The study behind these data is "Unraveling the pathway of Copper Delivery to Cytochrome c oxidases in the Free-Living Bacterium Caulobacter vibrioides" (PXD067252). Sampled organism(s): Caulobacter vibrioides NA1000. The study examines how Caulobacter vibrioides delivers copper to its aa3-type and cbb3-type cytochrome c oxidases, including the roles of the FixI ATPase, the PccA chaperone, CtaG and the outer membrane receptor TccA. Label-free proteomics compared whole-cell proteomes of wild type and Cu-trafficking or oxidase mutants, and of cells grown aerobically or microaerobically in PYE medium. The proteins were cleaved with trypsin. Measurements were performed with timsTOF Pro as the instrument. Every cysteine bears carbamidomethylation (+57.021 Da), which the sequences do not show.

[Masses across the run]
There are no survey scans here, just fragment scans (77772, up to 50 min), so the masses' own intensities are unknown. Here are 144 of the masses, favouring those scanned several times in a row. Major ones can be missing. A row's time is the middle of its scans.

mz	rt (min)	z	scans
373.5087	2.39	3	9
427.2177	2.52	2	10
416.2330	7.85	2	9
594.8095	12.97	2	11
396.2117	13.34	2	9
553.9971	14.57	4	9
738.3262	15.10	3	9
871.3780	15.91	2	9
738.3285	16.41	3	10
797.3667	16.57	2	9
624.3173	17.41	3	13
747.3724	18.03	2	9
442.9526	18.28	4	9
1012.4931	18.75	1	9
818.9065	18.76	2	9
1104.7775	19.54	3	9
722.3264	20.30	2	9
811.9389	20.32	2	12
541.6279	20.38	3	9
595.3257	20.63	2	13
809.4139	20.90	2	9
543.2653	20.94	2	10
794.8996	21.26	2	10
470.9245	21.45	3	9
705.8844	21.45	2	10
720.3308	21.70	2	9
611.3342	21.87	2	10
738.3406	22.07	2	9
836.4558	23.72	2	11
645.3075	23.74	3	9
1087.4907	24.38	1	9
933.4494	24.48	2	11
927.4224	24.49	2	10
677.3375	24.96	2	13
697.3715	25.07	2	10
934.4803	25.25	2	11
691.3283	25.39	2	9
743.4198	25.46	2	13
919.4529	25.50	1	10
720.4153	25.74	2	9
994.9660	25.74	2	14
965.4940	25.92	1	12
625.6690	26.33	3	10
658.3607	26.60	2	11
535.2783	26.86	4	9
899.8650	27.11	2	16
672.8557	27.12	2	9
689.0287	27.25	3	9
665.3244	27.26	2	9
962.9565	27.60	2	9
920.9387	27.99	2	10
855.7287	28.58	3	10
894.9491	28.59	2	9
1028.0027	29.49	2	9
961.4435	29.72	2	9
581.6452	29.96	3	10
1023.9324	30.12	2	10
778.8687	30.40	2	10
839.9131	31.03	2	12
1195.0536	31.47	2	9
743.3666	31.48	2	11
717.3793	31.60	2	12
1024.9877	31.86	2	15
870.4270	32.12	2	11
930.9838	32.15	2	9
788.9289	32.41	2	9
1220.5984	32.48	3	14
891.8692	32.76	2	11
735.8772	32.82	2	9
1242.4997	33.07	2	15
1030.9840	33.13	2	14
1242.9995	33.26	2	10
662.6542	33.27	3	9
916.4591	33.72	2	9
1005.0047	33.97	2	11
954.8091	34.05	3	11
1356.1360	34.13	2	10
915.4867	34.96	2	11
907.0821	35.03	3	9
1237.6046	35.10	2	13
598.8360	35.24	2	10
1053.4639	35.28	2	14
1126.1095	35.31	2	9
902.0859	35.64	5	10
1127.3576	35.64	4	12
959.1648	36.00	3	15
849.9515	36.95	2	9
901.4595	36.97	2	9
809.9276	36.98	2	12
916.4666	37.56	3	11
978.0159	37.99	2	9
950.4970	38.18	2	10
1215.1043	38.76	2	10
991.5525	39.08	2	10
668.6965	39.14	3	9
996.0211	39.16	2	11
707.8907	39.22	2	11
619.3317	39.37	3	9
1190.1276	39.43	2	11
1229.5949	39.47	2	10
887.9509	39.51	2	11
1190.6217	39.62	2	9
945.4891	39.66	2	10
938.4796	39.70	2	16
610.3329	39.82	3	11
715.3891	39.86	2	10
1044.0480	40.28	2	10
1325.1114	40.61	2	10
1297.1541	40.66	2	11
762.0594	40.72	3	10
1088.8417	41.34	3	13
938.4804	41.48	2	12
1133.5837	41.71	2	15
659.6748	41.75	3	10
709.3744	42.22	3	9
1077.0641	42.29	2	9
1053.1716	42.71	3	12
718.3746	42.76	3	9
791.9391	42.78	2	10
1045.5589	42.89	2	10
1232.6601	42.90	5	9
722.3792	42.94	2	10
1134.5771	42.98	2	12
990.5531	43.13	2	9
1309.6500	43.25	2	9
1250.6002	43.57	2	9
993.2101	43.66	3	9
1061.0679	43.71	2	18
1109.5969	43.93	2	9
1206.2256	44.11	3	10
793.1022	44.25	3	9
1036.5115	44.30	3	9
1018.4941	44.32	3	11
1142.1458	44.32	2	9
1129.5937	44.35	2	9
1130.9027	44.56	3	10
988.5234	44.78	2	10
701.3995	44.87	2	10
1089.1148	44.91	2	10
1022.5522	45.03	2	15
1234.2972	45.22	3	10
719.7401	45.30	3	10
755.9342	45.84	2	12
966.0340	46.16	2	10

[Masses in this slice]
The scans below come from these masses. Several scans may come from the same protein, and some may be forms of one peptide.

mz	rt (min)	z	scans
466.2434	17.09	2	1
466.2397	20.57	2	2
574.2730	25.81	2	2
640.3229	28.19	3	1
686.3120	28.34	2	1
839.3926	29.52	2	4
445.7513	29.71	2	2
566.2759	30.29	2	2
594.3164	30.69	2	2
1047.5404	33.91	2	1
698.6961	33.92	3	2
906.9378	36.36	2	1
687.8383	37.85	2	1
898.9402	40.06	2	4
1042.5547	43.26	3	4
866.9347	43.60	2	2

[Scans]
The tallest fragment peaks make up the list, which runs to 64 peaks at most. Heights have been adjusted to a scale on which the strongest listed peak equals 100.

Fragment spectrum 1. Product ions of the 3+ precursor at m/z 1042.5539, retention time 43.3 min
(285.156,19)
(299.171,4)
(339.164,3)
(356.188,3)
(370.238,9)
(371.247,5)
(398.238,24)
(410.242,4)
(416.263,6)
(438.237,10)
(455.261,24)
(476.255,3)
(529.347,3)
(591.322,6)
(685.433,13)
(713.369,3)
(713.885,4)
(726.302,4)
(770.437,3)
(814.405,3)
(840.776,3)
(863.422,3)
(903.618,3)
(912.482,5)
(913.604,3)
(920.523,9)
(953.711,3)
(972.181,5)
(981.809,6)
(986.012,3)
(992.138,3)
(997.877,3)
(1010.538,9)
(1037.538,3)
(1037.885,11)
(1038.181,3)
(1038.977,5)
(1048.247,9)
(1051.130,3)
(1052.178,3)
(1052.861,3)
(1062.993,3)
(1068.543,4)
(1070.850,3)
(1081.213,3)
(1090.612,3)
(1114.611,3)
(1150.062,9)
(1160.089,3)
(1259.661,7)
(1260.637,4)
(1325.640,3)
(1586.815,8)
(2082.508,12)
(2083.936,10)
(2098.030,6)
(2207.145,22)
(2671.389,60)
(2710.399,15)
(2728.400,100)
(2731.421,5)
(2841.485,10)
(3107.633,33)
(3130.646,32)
Leading candidate: VNAIGPGPTLPSVHQAPGEFEAEAAGVLLQR (confidence 90%)
Protein: SDR pteridine reductase (CCNA_00422, A0A0H3C5D6)
Peak annotations:
| m/z | ion |
|---|---|
| 285.156 | b3 |
| 299.171 | int(NAI) |
| 398.238 | b4 |
| 416.263 | y3 |
| 438.237 | b5-NH3 |
| 455.261 | b5 |
| 529.347 | y4 |
| 591.322 | b7-H2O |
| 685.433 | y6 |
| 920.523 | b10 |
| 1150.062 | b23 2+ |
| 1160.089 | y22 2+ |
| 1586.815 | y15 |
| 2671.389 | y26 |
| 2710.399 | b28 |
| 2728.400 | y27 |
| 2841.485 | y28 |

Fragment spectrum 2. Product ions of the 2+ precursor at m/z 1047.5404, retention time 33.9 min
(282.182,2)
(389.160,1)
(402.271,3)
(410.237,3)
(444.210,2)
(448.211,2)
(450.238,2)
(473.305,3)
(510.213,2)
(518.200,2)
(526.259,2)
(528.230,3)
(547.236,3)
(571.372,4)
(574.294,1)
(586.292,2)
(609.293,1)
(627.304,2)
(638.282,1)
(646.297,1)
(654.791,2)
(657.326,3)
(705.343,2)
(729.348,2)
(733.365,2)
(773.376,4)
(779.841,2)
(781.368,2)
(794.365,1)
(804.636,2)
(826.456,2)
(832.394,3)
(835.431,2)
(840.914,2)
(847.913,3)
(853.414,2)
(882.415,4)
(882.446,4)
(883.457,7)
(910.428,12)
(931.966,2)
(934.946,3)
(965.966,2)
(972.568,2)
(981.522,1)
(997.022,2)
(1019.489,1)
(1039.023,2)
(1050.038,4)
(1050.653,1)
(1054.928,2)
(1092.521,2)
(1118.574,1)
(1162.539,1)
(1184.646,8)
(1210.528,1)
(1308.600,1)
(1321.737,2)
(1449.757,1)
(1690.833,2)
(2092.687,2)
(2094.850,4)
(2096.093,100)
Leading candidate: TIDDTVQHPDGEVTIAVVGK (confidence 90%)
Protein: CTP synthase (pyrG, B8GW64)
Peak annotations:
| m/z | ion |
|---|---|
| 402.271 | y4 |
| 473.305 | y5 |
| 528.230 | b5-H2O |
| 627.304 | b6-H2O |
| 654.791 | b12 2+ |
| 773.376 | b7 |
| 910.428 | b8 |
| 931.966 | y18-NH3 2+ |
| 965.966 | b19-NH3 2+ |
| 972.568 | y10 |
| 997.022 | y19 2+ |
| 1039.023 | precursor-NH3 2+ |
| 1184.646 | y12 |
| 1321.737 | y13 |
| 1449.757 | y14 |

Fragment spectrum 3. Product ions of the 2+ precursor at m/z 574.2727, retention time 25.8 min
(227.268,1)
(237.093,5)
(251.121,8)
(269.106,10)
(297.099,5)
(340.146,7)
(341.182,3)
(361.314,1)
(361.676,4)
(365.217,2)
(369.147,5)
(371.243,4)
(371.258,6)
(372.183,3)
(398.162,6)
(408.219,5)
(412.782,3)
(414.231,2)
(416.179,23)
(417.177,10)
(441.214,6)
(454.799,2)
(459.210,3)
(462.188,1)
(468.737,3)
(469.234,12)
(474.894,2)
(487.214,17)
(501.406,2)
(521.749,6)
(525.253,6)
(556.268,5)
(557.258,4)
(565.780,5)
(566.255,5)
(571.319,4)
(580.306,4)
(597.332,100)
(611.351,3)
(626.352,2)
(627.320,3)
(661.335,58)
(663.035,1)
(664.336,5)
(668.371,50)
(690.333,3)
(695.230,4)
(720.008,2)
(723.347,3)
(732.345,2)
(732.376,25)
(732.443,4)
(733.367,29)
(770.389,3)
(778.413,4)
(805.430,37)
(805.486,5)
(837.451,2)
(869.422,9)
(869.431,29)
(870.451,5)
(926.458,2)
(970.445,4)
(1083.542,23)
Leading candidate: FMHAPELM[Oxidation]R (confidence 90%)
Protein: UDP-N-acetylglucosamine 1-carboxyvinyltransferase (murA, B8GZB1)
Peak annotations:
| m/z | ion |
|---|---|
| 251.121 | a2 |
| 340.146 | int(MHA) |
| 371.243 | y3-CH4SO |
| 398.162 | b3-H2O |
| 416.179 | b3 |
| 487.214 | b4 |
| 566.255 | b5-H2O |
| 661.335 | y5 |
| 668.371 | y6-CH4SO |
| 732.376 | y6 |
| 805.430 | y7-CH4SO |
| 869.431 | y7 |

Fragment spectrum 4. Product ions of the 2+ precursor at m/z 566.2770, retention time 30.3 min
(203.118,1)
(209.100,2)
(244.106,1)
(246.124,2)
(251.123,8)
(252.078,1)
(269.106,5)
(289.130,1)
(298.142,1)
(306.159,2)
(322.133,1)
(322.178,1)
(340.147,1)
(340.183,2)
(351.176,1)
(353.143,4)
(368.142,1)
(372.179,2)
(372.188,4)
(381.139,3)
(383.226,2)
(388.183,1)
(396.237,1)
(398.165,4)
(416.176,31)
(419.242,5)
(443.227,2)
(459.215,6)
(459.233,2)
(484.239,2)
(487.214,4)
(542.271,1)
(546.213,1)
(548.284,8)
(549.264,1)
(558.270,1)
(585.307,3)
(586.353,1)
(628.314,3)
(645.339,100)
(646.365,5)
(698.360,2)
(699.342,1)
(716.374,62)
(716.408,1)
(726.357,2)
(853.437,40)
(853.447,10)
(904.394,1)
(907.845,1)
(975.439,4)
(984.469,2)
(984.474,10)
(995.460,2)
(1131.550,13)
Compared with scan 3, this peptide measures about 15.99 Da lighter. Recurring here: scan 3's b3 and b4. Shifted by that mass: scan 3's y5 to 645.339, y6 to 716.374, y7 to 853.437.
Leading candidate: FMHAPELMR (confidence 99%)
Protein: UDP-N-acetylglucosamine 1-carboxyvinyltransferase (murA, B8GZB1)
Peak annotations:
| m/z | ion |
|---|---|
| 244.106 | b4 2+ |
| 251.123 | a2 |
| 269.106 | int(MH) |
| 289.130 | y2-NH3 |
| 306.159 | y2 |
| 388.183 | a3 |
| 398.165 | b3-H2O |
| 416.176 | b3 |
| 419.242 | y3 |
| 459.215 | a4 |
| 487.214 | b4 |
| 548.284 | y4 |
| 628.314 | y5-NH3 |
| 645.339 | y5 |
| 698.360 | y6-H2O |
| 699.342 | y6-NH3 |
| 716.374 | y6 |
| 853.437 | y7 |
| 984.474 | y8 |

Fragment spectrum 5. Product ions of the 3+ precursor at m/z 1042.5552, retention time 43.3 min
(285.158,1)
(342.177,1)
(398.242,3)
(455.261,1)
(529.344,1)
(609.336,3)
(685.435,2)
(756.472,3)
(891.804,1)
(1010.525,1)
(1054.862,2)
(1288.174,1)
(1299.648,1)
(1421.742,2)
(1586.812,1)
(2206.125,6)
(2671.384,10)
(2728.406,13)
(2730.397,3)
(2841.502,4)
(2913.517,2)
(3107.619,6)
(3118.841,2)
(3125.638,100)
Same precursor as scan 1 and at about the same time. Recurring here: scan 1's b4, b5, y4, y6, y15, y26, y27 and y28.
Leading candidate: VNAIGPGPTLPSVHQAPGEFEAEAAGVLLQR (confidence 90%)
Protein: SDR pteridine reductase (CCNA_00422, A0A0H3C5D6)
Peak annotations:
| m/z | ion |
|---|---|
| 285.158 | b3 |
| 398.242 | b4 |
| 455.261 | b5 |
| 529.344 | y4 |
| 609.336 | b7 |
| 685.435 | y6 |
| 756.472 | y7 |
| 1586.812 | y15 |
| 2206.125 | y21 |
| 2671.384 | y26 |
| 2728.406 | y27 |
| 2841.502 | y28 |
| 3125.638 | precursor |

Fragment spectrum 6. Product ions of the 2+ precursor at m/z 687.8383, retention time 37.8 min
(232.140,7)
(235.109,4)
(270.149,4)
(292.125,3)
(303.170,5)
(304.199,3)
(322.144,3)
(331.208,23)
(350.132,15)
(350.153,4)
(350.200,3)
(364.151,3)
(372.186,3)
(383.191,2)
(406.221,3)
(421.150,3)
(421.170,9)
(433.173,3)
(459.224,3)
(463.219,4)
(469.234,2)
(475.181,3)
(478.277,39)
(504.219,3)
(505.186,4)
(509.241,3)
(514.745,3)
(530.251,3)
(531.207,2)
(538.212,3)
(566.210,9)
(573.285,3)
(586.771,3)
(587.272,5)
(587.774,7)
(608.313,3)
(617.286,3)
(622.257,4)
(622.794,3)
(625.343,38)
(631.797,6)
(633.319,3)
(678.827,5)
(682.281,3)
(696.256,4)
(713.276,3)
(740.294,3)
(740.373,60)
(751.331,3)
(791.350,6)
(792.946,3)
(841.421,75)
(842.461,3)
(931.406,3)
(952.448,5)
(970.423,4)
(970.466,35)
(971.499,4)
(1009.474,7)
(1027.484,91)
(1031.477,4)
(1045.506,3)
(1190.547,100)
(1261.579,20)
Leading candidate: IAYGETDFFVGR (confidence 99%)
Protein: Magnesium and cobalt transport protein CorA (CCNA_03285, A0A0H3CBZ0)
Peak annotations:
| m/z | ion |
|---|---|
| 232.140 | y2 |
| 235.109 | int(AY) |
| 331.208 | y3 |
| 350.132 | int(YGE) |
| 364.151 | int(TDF) |
| 421.170 | int(AYGE) |
| 478.277 | y4 |
| 509.241 | int(DFFV) |
| 586.771 | y10-H2O 2+ |
| 608.313 | y5-NH3 |
| 625.343 | y5 |
| 678.827 | precursor-H2O 2+ |
| 740.373 | y6 |
| 841.421 | y7 |
| 952.448 | y8-H2O |
| 970.466 | y8 |
| 1009.474 | y9-H2O |
| 1027.484 | y9 |
| 1190.547 | y10 |
| 1261.579 | y11 |

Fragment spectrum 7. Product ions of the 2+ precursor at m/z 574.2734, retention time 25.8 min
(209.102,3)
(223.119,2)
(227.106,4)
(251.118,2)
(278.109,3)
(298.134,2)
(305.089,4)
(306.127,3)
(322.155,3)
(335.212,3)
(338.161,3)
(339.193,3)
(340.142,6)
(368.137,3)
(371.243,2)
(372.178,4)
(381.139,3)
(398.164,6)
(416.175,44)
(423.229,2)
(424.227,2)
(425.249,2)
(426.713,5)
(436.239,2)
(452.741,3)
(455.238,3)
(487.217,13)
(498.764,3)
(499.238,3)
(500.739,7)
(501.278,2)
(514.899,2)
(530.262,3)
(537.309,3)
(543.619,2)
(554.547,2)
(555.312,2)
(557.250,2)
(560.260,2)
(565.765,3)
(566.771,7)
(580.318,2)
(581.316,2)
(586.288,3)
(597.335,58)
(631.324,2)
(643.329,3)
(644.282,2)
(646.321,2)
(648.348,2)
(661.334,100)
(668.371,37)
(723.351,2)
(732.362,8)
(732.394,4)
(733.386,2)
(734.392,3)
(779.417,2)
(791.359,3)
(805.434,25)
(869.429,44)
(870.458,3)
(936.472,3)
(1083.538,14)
The same precursor as scan 3 and at about the same time. Shared peaks include scan 3's b3, b4, y5 and y7.
Leading candidate: FMHAPELM[Oxidation]R (confidence 99%)
Protein: UDP-N-acetylglucosamine 1-carboxyvinyltransferase (murA, B8GZB1)
Peak annotations:
| m/z | ion |
|---|---|
| 209.102 | int(HA) |
| 251.118 | a2 |
| 322.155 | y2 |
| 340.142 | int(MHA) |
| 371.243 | y3-CH4SO |
| 398.164 | b3-H2O |
| 416.175 | b3 |
| 487.217 | b4 |
| 500.739 | y8 2+ |
| 565.765 | precursor-NH3 2+ |
| 597.335 | y5-CH4SO |
| 643.329 | y5-H2O |
| 661.334 | y5 |
| 668.371 | y6-CH4SO |
| 805.434 | y7-CH4SO |
| 869.429 | y7 |
| 936.472 | y8-CH4SO |

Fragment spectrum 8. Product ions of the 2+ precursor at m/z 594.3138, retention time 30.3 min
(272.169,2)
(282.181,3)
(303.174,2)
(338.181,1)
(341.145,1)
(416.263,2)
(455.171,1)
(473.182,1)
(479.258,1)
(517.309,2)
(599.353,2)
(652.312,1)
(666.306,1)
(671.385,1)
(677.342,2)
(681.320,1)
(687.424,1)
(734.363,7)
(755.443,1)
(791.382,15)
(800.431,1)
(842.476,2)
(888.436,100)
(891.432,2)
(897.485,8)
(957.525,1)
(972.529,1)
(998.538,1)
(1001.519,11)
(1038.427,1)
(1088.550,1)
Leading candidate: VSLPGGCTIGAR (confidence 99%)
Protein: UDP-N-acetylglucosamine 1-carboxyvinyltransferase (murA, B8GZB1)
Peak annotations:
| m/z | ion |
|---|---|
| 282.181 | b3-H2O |
| 303.174 | y3 |
| 416.263 | y4 |
| 473.182 | int(PGGCT) |
| 517.309 | y5 |
| 677.342 | y6 |
| 734.363 | y7 |
| 791.382 | y8 |
| 888.436 | y9 |
| 1001.519 | y10 |
| 1088.550 | y11 |

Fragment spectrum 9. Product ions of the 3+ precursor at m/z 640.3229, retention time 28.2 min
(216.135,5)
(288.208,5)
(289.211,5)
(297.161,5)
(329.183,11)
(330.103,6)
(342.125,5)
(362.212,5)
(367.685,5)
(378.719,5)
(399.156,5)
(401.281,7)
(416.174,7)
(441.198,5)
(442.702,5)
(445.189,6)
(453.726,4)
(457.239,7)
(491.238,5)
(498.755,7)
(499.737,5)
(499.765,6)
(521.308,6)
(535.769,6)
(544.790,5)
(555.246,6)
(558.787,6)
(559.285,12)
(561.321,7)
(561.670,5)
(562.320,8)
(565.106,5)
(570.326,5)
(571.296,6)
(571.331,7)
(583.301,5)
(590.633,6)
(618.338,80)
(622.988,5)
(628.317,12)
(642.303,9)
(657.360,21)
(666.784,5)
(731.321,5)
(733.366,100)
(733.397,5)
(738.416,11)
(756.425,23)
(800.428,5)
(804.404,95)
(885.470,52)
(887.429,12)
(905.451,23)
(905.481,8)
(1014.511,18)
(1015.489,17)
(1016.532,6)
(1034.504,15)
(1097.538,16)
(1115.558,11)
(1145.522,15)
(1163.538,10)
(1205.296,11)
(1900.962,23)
Leading candidate: LKEAGASVEETADGCIIR (confidence 99%)
Protein: UDP-N-acetylglucosamine 1-carboxyvinyltransferase (murA, B8GZB1)
Peak annotations:
| m/z | ion |
|---|---|
| 288.208 | y2 |
| 329.183 | b7 2+ |
| 378.719 | b8 2+ |
| 498.755 | b10-H2O 2+ |
| 561.321 | y4 |
| 570.326 | b6 |
| 618.338 | y5 |
| 642.303 | b13-H2O 2+ |
| 657.360 | b7 |
| 733.366 | y6 |
| 738.416 | b8-H2O |
| 756.425 | b8 |
| 804.404 | y7 |
| 885.470 | b9 |
| 905.451 | y8 |
| 1014.511 | b10 |
| 1034.504 | y9 |
| 1097.538 | b11-H2O |
| 1115.558 | b11 |
| 1145.522 | y10-H2O |
| 1163.538 | y10 |

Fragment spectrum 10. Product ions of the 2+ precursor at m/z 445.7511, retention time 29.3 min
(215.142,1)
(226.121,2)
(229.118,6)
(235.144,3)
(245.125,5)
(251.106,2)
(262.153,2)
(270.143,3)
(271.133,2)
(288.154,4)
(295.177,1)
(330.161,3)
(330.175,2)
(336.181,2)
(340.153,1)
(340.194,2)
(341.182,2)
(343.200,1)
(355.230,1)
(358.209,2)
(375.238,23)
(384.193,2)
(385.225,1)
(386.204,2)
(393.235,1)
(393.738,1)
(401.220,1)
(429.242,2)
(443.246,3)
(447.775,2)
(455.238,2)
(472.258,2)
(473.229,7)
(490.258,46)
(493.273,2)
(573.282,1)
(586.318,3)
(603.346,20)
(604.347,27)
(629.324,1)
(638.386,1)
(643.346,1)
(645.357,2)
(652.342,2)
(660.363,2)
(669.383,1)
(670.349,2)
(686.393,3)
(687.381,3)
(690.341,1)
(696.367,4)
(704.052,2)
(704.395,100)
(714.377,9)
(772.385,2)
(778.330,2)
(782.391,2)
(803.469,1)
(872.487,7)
Leading candidate: SVTLDLSR (confidence 99%)
Protein: Dual-specificity RNA methyltransferase RlmN (rlmN, B8GXM4)
Peak annotations:
| m/z | ion |
|---|---|
| 229.118 | int(LD) |
| 245.125 | y2-NH3 |
| 262.153 | y2 |
| 270.143 | b3-H2O |
| 288.154 | b3 |
| 358.209 | y3-NH3 |
| 375.238 | y3 |
| 393.235 | y7-H2O 2+ |
| 472.258 | y4-H2O |
| 473.229 | y4-NH3 |
| 490.258 | y4 |
| 586.318 | y5-NH3 |
| 603.346 | y5 |
| 686.393 | y6-H2O |
| 687.381 | y6-NH3 |
| 704.395 | y6 |
| 803.469 | y7 |

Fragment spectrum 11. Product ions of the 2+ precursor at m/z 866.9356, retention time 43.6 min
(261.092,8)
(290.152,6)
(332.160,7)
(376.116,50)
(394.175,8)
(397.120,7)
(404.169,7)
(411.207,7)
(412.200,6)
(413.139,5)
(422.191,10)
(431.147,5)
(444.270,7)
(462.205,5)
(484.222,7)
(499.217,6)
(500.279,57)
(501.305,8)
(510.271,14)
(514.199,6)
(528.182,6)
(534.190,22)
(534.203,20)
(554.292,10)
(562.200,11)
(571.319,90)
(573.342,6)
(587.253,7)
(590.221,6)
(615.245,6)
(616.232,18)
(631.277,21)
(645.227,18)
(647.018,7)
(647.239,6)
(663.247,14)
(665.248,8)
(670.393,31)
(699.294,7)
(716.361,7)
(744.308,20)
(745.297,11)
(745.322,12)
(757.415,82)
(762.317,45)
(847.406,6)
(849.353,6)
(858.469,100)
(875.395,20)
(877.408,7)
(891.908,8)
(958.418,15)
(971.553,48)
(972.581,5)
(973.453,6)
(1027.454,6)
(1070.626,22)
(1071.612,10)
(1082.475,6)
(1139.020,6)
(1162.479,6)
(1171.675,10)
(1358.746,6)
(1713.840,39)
Leading candidate: MEDWTVLTSVAPIDR (confidence 99%)
Protein: Segregation and condensation protein A (scpA, A0A0H3C8X5)
Peak annotations:
| m/z | ion |
|---|---|
| 261.092 | b2 |
| 376.116 | b3 |
| 500.279 | y4 |
| 534.203 | a4 |
| 554.292 | y5-NH3 |
| 562.200 | b4 |
| 571.319 | y5 |
| 645.227 | b5-H2O |
| 663.247 | b5 |
| 670.393 | y6 |
| 744.308 | b6-H2O |
| 757.415 | y7 |
| 762.317 | b6 |
| 847.406 | a7 |
| 858.469 | y8 |
| 875.395 | b7 |
| 958.418 | b8-H2O |
| 971.553 | y9 |
| 1070.626 | y10 |
| 1171.675 | y11 |

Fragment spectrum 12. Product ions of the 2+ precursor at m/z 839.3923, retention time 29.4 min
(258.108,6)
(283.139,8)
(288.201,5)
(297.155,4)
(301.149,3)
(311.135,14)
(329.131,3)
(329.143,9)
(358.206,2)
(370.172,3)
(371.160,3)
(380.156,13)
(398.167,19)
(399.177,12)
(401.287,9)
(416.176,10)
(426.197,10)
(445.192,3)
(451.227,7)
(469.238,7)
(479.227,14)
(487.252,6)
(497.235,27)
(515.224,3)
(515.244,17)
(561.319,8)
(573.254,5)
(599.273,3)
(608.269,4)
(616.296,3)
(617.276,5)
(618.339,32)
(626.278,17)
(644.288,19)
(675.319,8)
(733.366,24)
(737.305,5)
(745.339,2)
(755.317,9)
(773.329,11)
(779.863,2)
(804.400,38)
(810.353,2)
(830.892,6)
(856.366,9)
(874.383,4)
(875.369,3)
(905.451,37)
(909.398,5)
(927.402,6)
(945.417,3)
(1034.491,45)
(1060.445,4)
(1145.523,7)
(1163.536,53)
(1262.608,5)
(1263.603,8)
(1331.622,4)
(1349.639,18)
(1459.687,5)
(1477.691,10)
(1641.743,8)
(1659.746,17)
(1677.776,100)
Compared with scan 9, this peptide measures about 241.18 Da lighter. The peaks in common include that scan's y2, y4, y5, y6, y7, y8, y9 and y10. Moved by the same mass: that scan's b6 to 329.143 (b4 here), b7 to 416.176 (b5 here), b8 to 515.244 (b6 here), b9 to 644.288 (b7 here), b10 to 773.329 (b8 here).
Leading candidate: EAGASVEETADGCIIR (confidence 99%)
Protein: UDP-N-acetylglucosamine 1-carboxyvinyltransferase (murA, B8GZB1)
Peak annotations:
| m/z | ion |
|---|---|
| 258.108 | b3 |
| 288.201 | y2 |
| 301.149 | a4 |
| 311.135 | b4-H2O |
| 329.143 | b4 |
| 398.167 | b5-H2O |
| 401.287 | y3 |
| 416.176 | b5 |
| 445.192 | int(SVEE) |
| 487.252 | a6 |
| 497.235 | b6-H2O |
| 515.244 | b6 |
| 561.319 | y4 |
| 616.296 | a7 |
| 618.339 | y5 |
| 626.278 | b7-H2O |
| 644.288 | b7 |
| 675.319 | y12 2+ |
| 733.366 | y6 |
| 745.339 | a8 |
| 755.317 | b8-H2O |
| 773.329 | b8 |
| 804.400 | y7 |
| 856.366 | b9-H2O |
| 874.383 | b9 |
| 905.451 | y8 |
| 927.402 | b10-H2O |
| 945.417 | b10 |
| 1034.491 | y9 |
| 1060.445 | b11 |
| 1145.523 | y10-H2O |
| 1163.536 | y10 |
| 1262.608 | y11 |
| 1263.603 | y11 iso1 |
| 1331.622 | y12-H2O |
| 1349.639 | y12 |
| 1459.687 | y14-H2O |
| 1477.691 | y14 |
| 1677.776 | precursor |

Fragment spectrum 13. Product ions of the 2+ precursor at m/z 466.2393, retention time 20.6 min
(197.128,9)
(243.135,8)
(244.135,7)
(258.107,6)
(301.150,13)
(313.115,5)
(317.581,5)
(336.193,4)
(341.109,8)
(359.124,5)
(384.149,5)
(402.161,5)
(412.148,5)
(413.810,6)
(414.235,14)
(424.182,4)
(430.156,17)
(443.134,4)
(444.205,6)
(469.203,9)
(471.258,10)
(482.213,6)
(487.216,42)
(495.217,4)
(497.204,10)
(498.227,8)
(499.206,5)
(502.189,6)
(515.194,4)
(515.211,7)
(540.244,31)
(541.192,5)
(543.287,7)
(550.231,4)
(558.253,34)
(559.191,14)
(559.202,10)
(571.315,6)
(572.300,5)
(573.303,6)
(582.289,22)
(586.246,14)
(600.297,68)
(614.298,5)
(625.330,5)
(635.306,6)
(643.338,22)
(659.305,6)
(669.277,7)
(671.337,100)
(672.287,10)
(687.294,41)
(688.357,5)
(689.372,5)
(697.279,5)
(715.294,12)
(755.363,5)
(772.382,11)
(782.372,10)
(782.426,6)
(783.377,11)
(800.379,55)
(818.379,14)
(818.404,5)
Leading candidate: IKGDGEAEL (confidence 99%)
Protein: UDP-N-acetylglucosamine 1-carboxyvinyltransferase (murA, B8GZB1)
Peak annotations:
| m/z | ion |
|---|---|
| 243.135 | y2-H2O |
| 258.107 | int(GEA) |
| 301.150 | int(KGD) |
| 414.235 | b4 |
| 471.258 | b5 |
| 572.300 | a6 |
| 582.289 | b6-H2O |
| 600.297 | b6 |
| 643.338 | a7 |
| 671.337 | b7 |
| 672.287 | y7-H2O |
| 772.382 | a8 |
| 782.372 | b8-H2O |
| 800.379 | b8 |
| 818.379 | y8 |

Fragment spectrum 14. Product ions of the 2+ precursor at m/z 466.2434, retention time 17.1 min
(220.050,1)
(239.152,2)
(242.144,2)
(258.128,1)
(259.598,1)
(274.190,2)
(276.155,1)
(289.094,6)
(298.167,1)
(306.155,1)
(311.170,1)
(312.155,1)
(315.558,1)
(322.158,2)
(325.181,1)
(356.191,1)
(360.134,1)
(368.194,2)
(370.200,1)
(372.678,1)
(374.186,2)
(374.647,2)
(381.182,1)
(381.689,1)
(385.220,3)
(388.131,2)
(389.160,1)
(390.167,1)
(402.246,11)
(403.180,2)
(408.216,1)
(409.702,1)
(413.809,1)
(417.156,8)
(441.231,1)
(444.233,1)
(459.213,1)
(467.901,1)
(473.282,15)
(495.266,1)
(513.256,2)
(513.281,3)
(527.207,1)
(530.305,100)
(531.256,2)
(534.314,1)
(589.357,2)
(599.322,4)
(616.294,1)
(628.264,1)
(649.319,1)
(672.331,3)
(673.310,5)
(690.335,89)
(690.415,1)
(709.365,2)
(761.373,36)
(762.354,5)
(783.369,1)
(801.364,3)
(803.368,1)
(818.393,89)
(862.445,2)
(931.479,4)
Leading candidate: LGACGAQVR (confidence 99%)
Protein: UDP-N-acetylglucosamine 1-carboxyvinyltransferase (murA, B8GZB1)
Peak annotations:
| m/z | ion |
|---|---|
| 274.190 | y2 |
| 289.094 | int(GAC) |
| 356.191 | int(GAQV) |
| 360.134 | int(ACGA) |
| 372.678 | y7-NH3 2+ |
| 385.220 | y3-NH3 |
| 402.246 | y3 |
| 409.702 | y8 2+ |
| 417.156 | int(CGAQ) |
| 473.282 | y4 |
| 513.281 | y5-NH3 |
| 530.305 | y5 |
| 673.310 | y6-NH3 |
| 690.335 | y6 |
| 761.373 | y7 |
| 801.364 | y8-NH3 |
| 818.393 | y8 |
| 931.479 | precursor |

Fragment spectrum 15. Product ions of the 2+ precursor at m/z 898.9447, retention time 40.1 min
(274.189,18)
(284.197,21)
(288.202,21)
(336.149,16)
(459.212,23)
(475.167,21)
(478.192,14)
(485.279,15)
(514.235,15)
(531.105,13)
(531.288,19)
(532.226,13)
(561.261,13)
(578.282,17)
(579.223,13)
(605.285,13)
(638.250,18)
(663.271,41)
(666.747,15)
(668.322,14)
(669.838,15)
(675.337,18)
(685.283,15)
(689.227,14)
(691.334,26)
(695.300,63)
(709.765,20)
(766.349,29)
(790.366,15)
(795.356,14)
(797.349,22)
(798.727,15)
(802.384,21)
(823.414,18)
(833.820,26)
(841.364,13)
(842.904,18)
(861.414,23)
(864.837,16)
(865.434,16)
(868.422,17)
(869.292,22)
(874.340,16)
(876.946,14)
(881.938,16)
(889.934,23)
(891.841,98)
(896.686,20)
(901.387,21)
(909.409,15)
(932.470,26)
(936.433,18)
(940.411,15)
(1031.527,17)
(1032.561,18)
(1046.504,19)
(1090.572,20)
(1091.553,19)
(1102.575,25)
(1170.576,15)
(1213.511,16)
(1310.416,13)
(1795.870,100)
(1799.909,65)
Leading candidate: IEMGTYAVAAAMAGGEVR (confidence 90%)
Protein: UDP-N-acetylglucosamine 1-carboxyvinyltransferase (murA, B8GZB1)
Peak annotations:
| m/z | ion |
|---|---|
| 274.189 | y2 |
| 514.235 | b5-H2O |
| 675.337 | y14-NH3 2+ |
| 695.300 | b6 |
| 766.349 | b7 |
| 861.414 | y9 |
| 889.934 | precursor-H2O 2+ |
| 932.470 | y10 |
| 936.433 | b9 |
| 1031.527 | y11 |
| 1102.575 | y12 |

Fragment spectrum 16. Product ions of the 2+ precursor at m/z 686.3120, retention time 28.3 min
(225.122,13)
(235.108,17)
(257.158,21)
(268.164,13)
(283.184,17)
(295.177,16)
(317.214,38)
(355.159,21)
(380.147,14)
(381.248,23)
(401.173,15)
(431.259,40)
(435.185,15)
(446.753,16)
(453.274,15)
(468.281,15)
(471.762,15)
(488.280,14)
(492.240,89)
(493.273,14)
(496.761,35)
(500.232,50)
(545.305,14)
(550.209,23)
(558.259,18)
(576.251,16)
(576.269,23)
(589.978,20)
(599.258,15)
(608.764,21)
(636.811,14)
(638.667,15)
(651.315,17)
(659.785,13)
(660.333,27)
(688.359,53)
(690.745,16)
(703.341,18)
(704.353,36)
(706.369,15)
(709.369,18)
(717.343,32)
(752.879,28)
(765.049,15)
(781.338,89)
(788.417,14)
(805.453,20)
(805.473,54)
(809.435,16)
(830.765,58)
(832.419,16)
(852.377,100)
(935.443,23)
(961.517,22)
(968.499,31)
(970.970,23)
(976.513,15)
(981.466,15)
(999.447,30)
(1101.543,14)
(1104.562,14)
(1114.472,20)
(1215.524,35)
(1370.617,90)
Leading candidate: GVTDFADM[Oxidation]SDVAK (confidence 99%)
Protein: Dual-specificity RNA methyltransferase RlmN (rlmN, B8GXM4)
Peak annotations:
| m/z | ion |
|---|---|
| 317.214 | y3 |
| 355.159 | b4-H2O |
| 435.185 | int(TDFA) |
| 500.232 | y9 2+ |
| 599.258 | y11-H2O 2+ |
| 717.343 | y7-CH4SO |
| 781.338 | y7 |
| 852.377 | y8 |
| 935.443 | y9-CH4SO |
| 999.447 | y9 |
| 1114.472 | y10 |
| 1215.524 | y11 |

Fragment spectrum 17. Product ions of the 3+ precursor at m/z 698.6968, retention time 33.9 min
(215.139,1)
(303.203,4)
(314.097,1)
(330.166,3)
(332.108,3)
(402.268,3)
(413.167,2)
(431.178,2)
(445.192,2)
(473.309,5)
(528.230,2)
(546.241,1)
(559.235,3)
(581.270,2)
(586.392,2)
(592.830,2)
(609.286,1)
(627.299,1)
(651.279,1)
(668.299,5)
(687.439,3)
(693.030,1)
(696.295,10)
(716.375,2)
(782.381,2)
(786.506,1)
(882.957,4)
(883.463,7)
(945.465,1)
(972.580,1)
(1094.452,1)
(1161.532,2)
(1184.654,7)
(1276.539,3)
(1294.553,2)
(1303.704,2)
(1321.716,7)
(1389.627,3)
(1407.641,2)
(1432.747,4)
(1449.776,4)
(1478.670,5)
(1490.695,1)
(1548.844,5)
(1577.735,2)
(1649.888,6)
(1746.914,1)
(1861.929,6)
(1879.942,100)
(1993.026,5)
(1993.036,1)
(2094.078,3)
The same neutral mass as scan 2, at another charge and at about the same time. The peaks in common include scan 2's y4, y5, y10, y12, y13 and y14.
Leading candidate: TIDDTVQHPDGEVTIAVVGK (confidence 99%)
Protein: CTP synthase (pyrG, B8GW64)
Peak annotations:
| m/z | ion |
|---|---|
| 215.139 | b2 |
| 303.203 | y3 |
| 314.097 | int(DDT-H2O) |
| 330.166 | b3 |
| 332.108 | int(DDT) |
| 402.268 | y4 |
| 431.178 | int(DDTV) |
| 445.192 | b4 |
| 473.309 | y5 |
| 528.230 | b5-H2O |
| 546.241 | b5 |
| 581.270 | b11-H2O 2+ |
| 586.392 | y6 |
| 592.830 | y12 2+ |
| 627.299 | b6-H2O |
| 687.439 | y7 |
| 716.375 | y14-H2O 2+ |
| 786.506 | y8 |
| 882.957 | y17 2+ |
| 883.463 | y17 2+ iso1 |
| 972.580 | y10 |
| 1161.532 | b11-H2O |
| 1184.654 | y12 |
| 1303.704 | y13-H2O |
| 1321.716 | y13 |
| 1389.627 | b13-H2O |
| 1407.641 | b13 |
| 1432.747 | y14-NH3 |
| 1449.776 | y14 |
| 1490.695 | b14-H2O |
| 1548.844 | y15 |
| 1649.888 | y16 |
| 1746.914 | y17-H2O |
| 1861.929 | y18-H2O |
| 1879.942 | y18 |
| 1993.026 | y19 |
| 2094.078 | precursor |

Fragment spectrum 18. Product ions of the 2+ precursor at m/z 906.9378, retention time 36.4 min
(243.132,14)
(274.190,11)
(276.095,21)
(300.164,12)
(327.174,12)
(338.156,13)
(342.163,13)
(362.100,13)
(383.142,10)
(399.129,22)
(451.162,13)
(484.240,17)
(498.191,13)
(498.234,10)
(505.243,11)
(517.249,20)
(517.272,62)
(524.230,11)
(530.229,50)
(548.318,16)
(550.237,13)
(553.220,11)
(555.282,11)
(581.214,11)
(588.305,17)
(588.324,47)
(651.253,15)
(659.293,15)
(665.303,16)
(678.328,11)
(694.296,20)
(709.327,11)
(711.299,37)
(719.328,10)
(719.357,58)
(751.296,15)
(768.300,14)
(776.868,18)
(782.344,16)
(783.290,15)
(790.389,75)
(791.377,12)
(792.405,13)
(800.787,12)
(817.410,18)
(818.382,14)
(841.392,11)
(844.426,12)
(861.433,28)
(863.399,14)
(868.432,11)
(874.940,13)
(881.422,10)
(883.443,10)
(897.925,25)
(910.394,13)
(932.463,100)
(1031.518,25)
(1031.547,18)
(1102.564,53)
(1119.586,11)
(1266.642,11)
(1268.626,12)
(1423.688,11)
Relative to scan 15, the neutral mass is about 15.99 Da heavier. The peaks in common include that scan's y2, y9, y10, y11 and y12. Shifted by that mass: scan 15's b6 to 711.299, b7 to 782.344.
Leading candidate: IEM[Oxidation]GTYAVAAAMAGGEVR (confidence 99%)
Protein: UDP-N-acetylglucosamine 1-carboxyvinyltransferase (murA, B8GZB1)
Peak annotations:
| m/z | ion |
|---|---|
| 243.132 | b2 |
| 274.190 | y2 |
| 484.240 | b5-CH4SO |
| 517.272 | y5 |
| 530.229 | b5-H2O |
| 588.305 | y6 |
| 711.299 | b6 |
| 719.357 | y7 |
| 776.868 | y16-H2O 2+ |
| 782.344 | b7 |
| 790.389 | y8 |
| 817.410 | b8-CH4SO |
| 841.392 | y17-H2O 2+ |
| 861.433 | y9 |
| 863.399 | b8-H2O |
| 874.940 | precursor-CH4SO 2+ |
| 881.422 | b8 |
| 897.925 | precursor-H2O 2+ |
| 932.463 | y10 |
| 1031.518 | y11 |
| 1102.564 | y12 |
| 1423.688 | y15 |

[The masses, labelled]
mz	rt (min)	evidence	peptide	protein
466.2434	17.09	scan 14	LGACGAQVR	murA
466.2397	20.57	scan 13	IKGDGEAEL	murA
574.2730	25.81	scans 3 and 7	FMHAPELM[Oxidation]R	murA
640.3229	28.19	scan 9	LKEAGASVEETADGCIIR	murA
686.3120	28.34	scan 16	GVTDFADM[Oxidation]SDVAK	rlmN
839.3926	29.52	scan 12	EAGASVEETADGCIIR	murA
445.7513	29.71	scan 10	SVTLDLSR	rlmN
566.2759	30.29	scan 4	FMHAPELMR	murA
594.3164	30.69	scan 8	VSLPGGCTIGAR	murA
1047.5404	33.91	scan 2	TIDDTVQHPDGEVTIAVVGK	pyrG
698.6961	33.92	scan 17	TIDDTVQHPDGEVTIAVVGK	pyrG
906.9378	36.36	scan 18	IEM[Oxidation]GTYAVAAAMAGGEVR	murA
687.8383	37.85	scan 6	IAYGETDFFVGR	Magnesium and cobalt transport protein CorA (A0A0H3CBZ0)
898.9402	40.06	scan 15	IEMGTYAVAAAMAGGEVR	murA
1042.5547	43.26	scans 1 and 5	VNAIGPGPTLPSVHQAPGEFEAEAAGVLLQR	SDR pteridine reductase (A0A0H3C5D6)
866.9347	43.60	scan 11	MEDWTVLTSVAPIDR	scpA

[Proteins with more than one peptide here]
- Scans 3, 4, 7, 8, 9, 12, 13, 14, 15 and 18: 7 peptides of UDP-N-acetylglucosamine 1-carboxyvinyltransferase (murA, B8GZB1). These scans cover residues 114-125, 238-255, 271-288, 337-345, 411-419 and 421-429 of its 429 residues.
- Scans 10 and 16: 2 peptides of Dual-specificity RNA methyltransferase RlmN (rlmN, B8GXM4). These scans cover residues 2-9 and 65-77 of its 404 residues.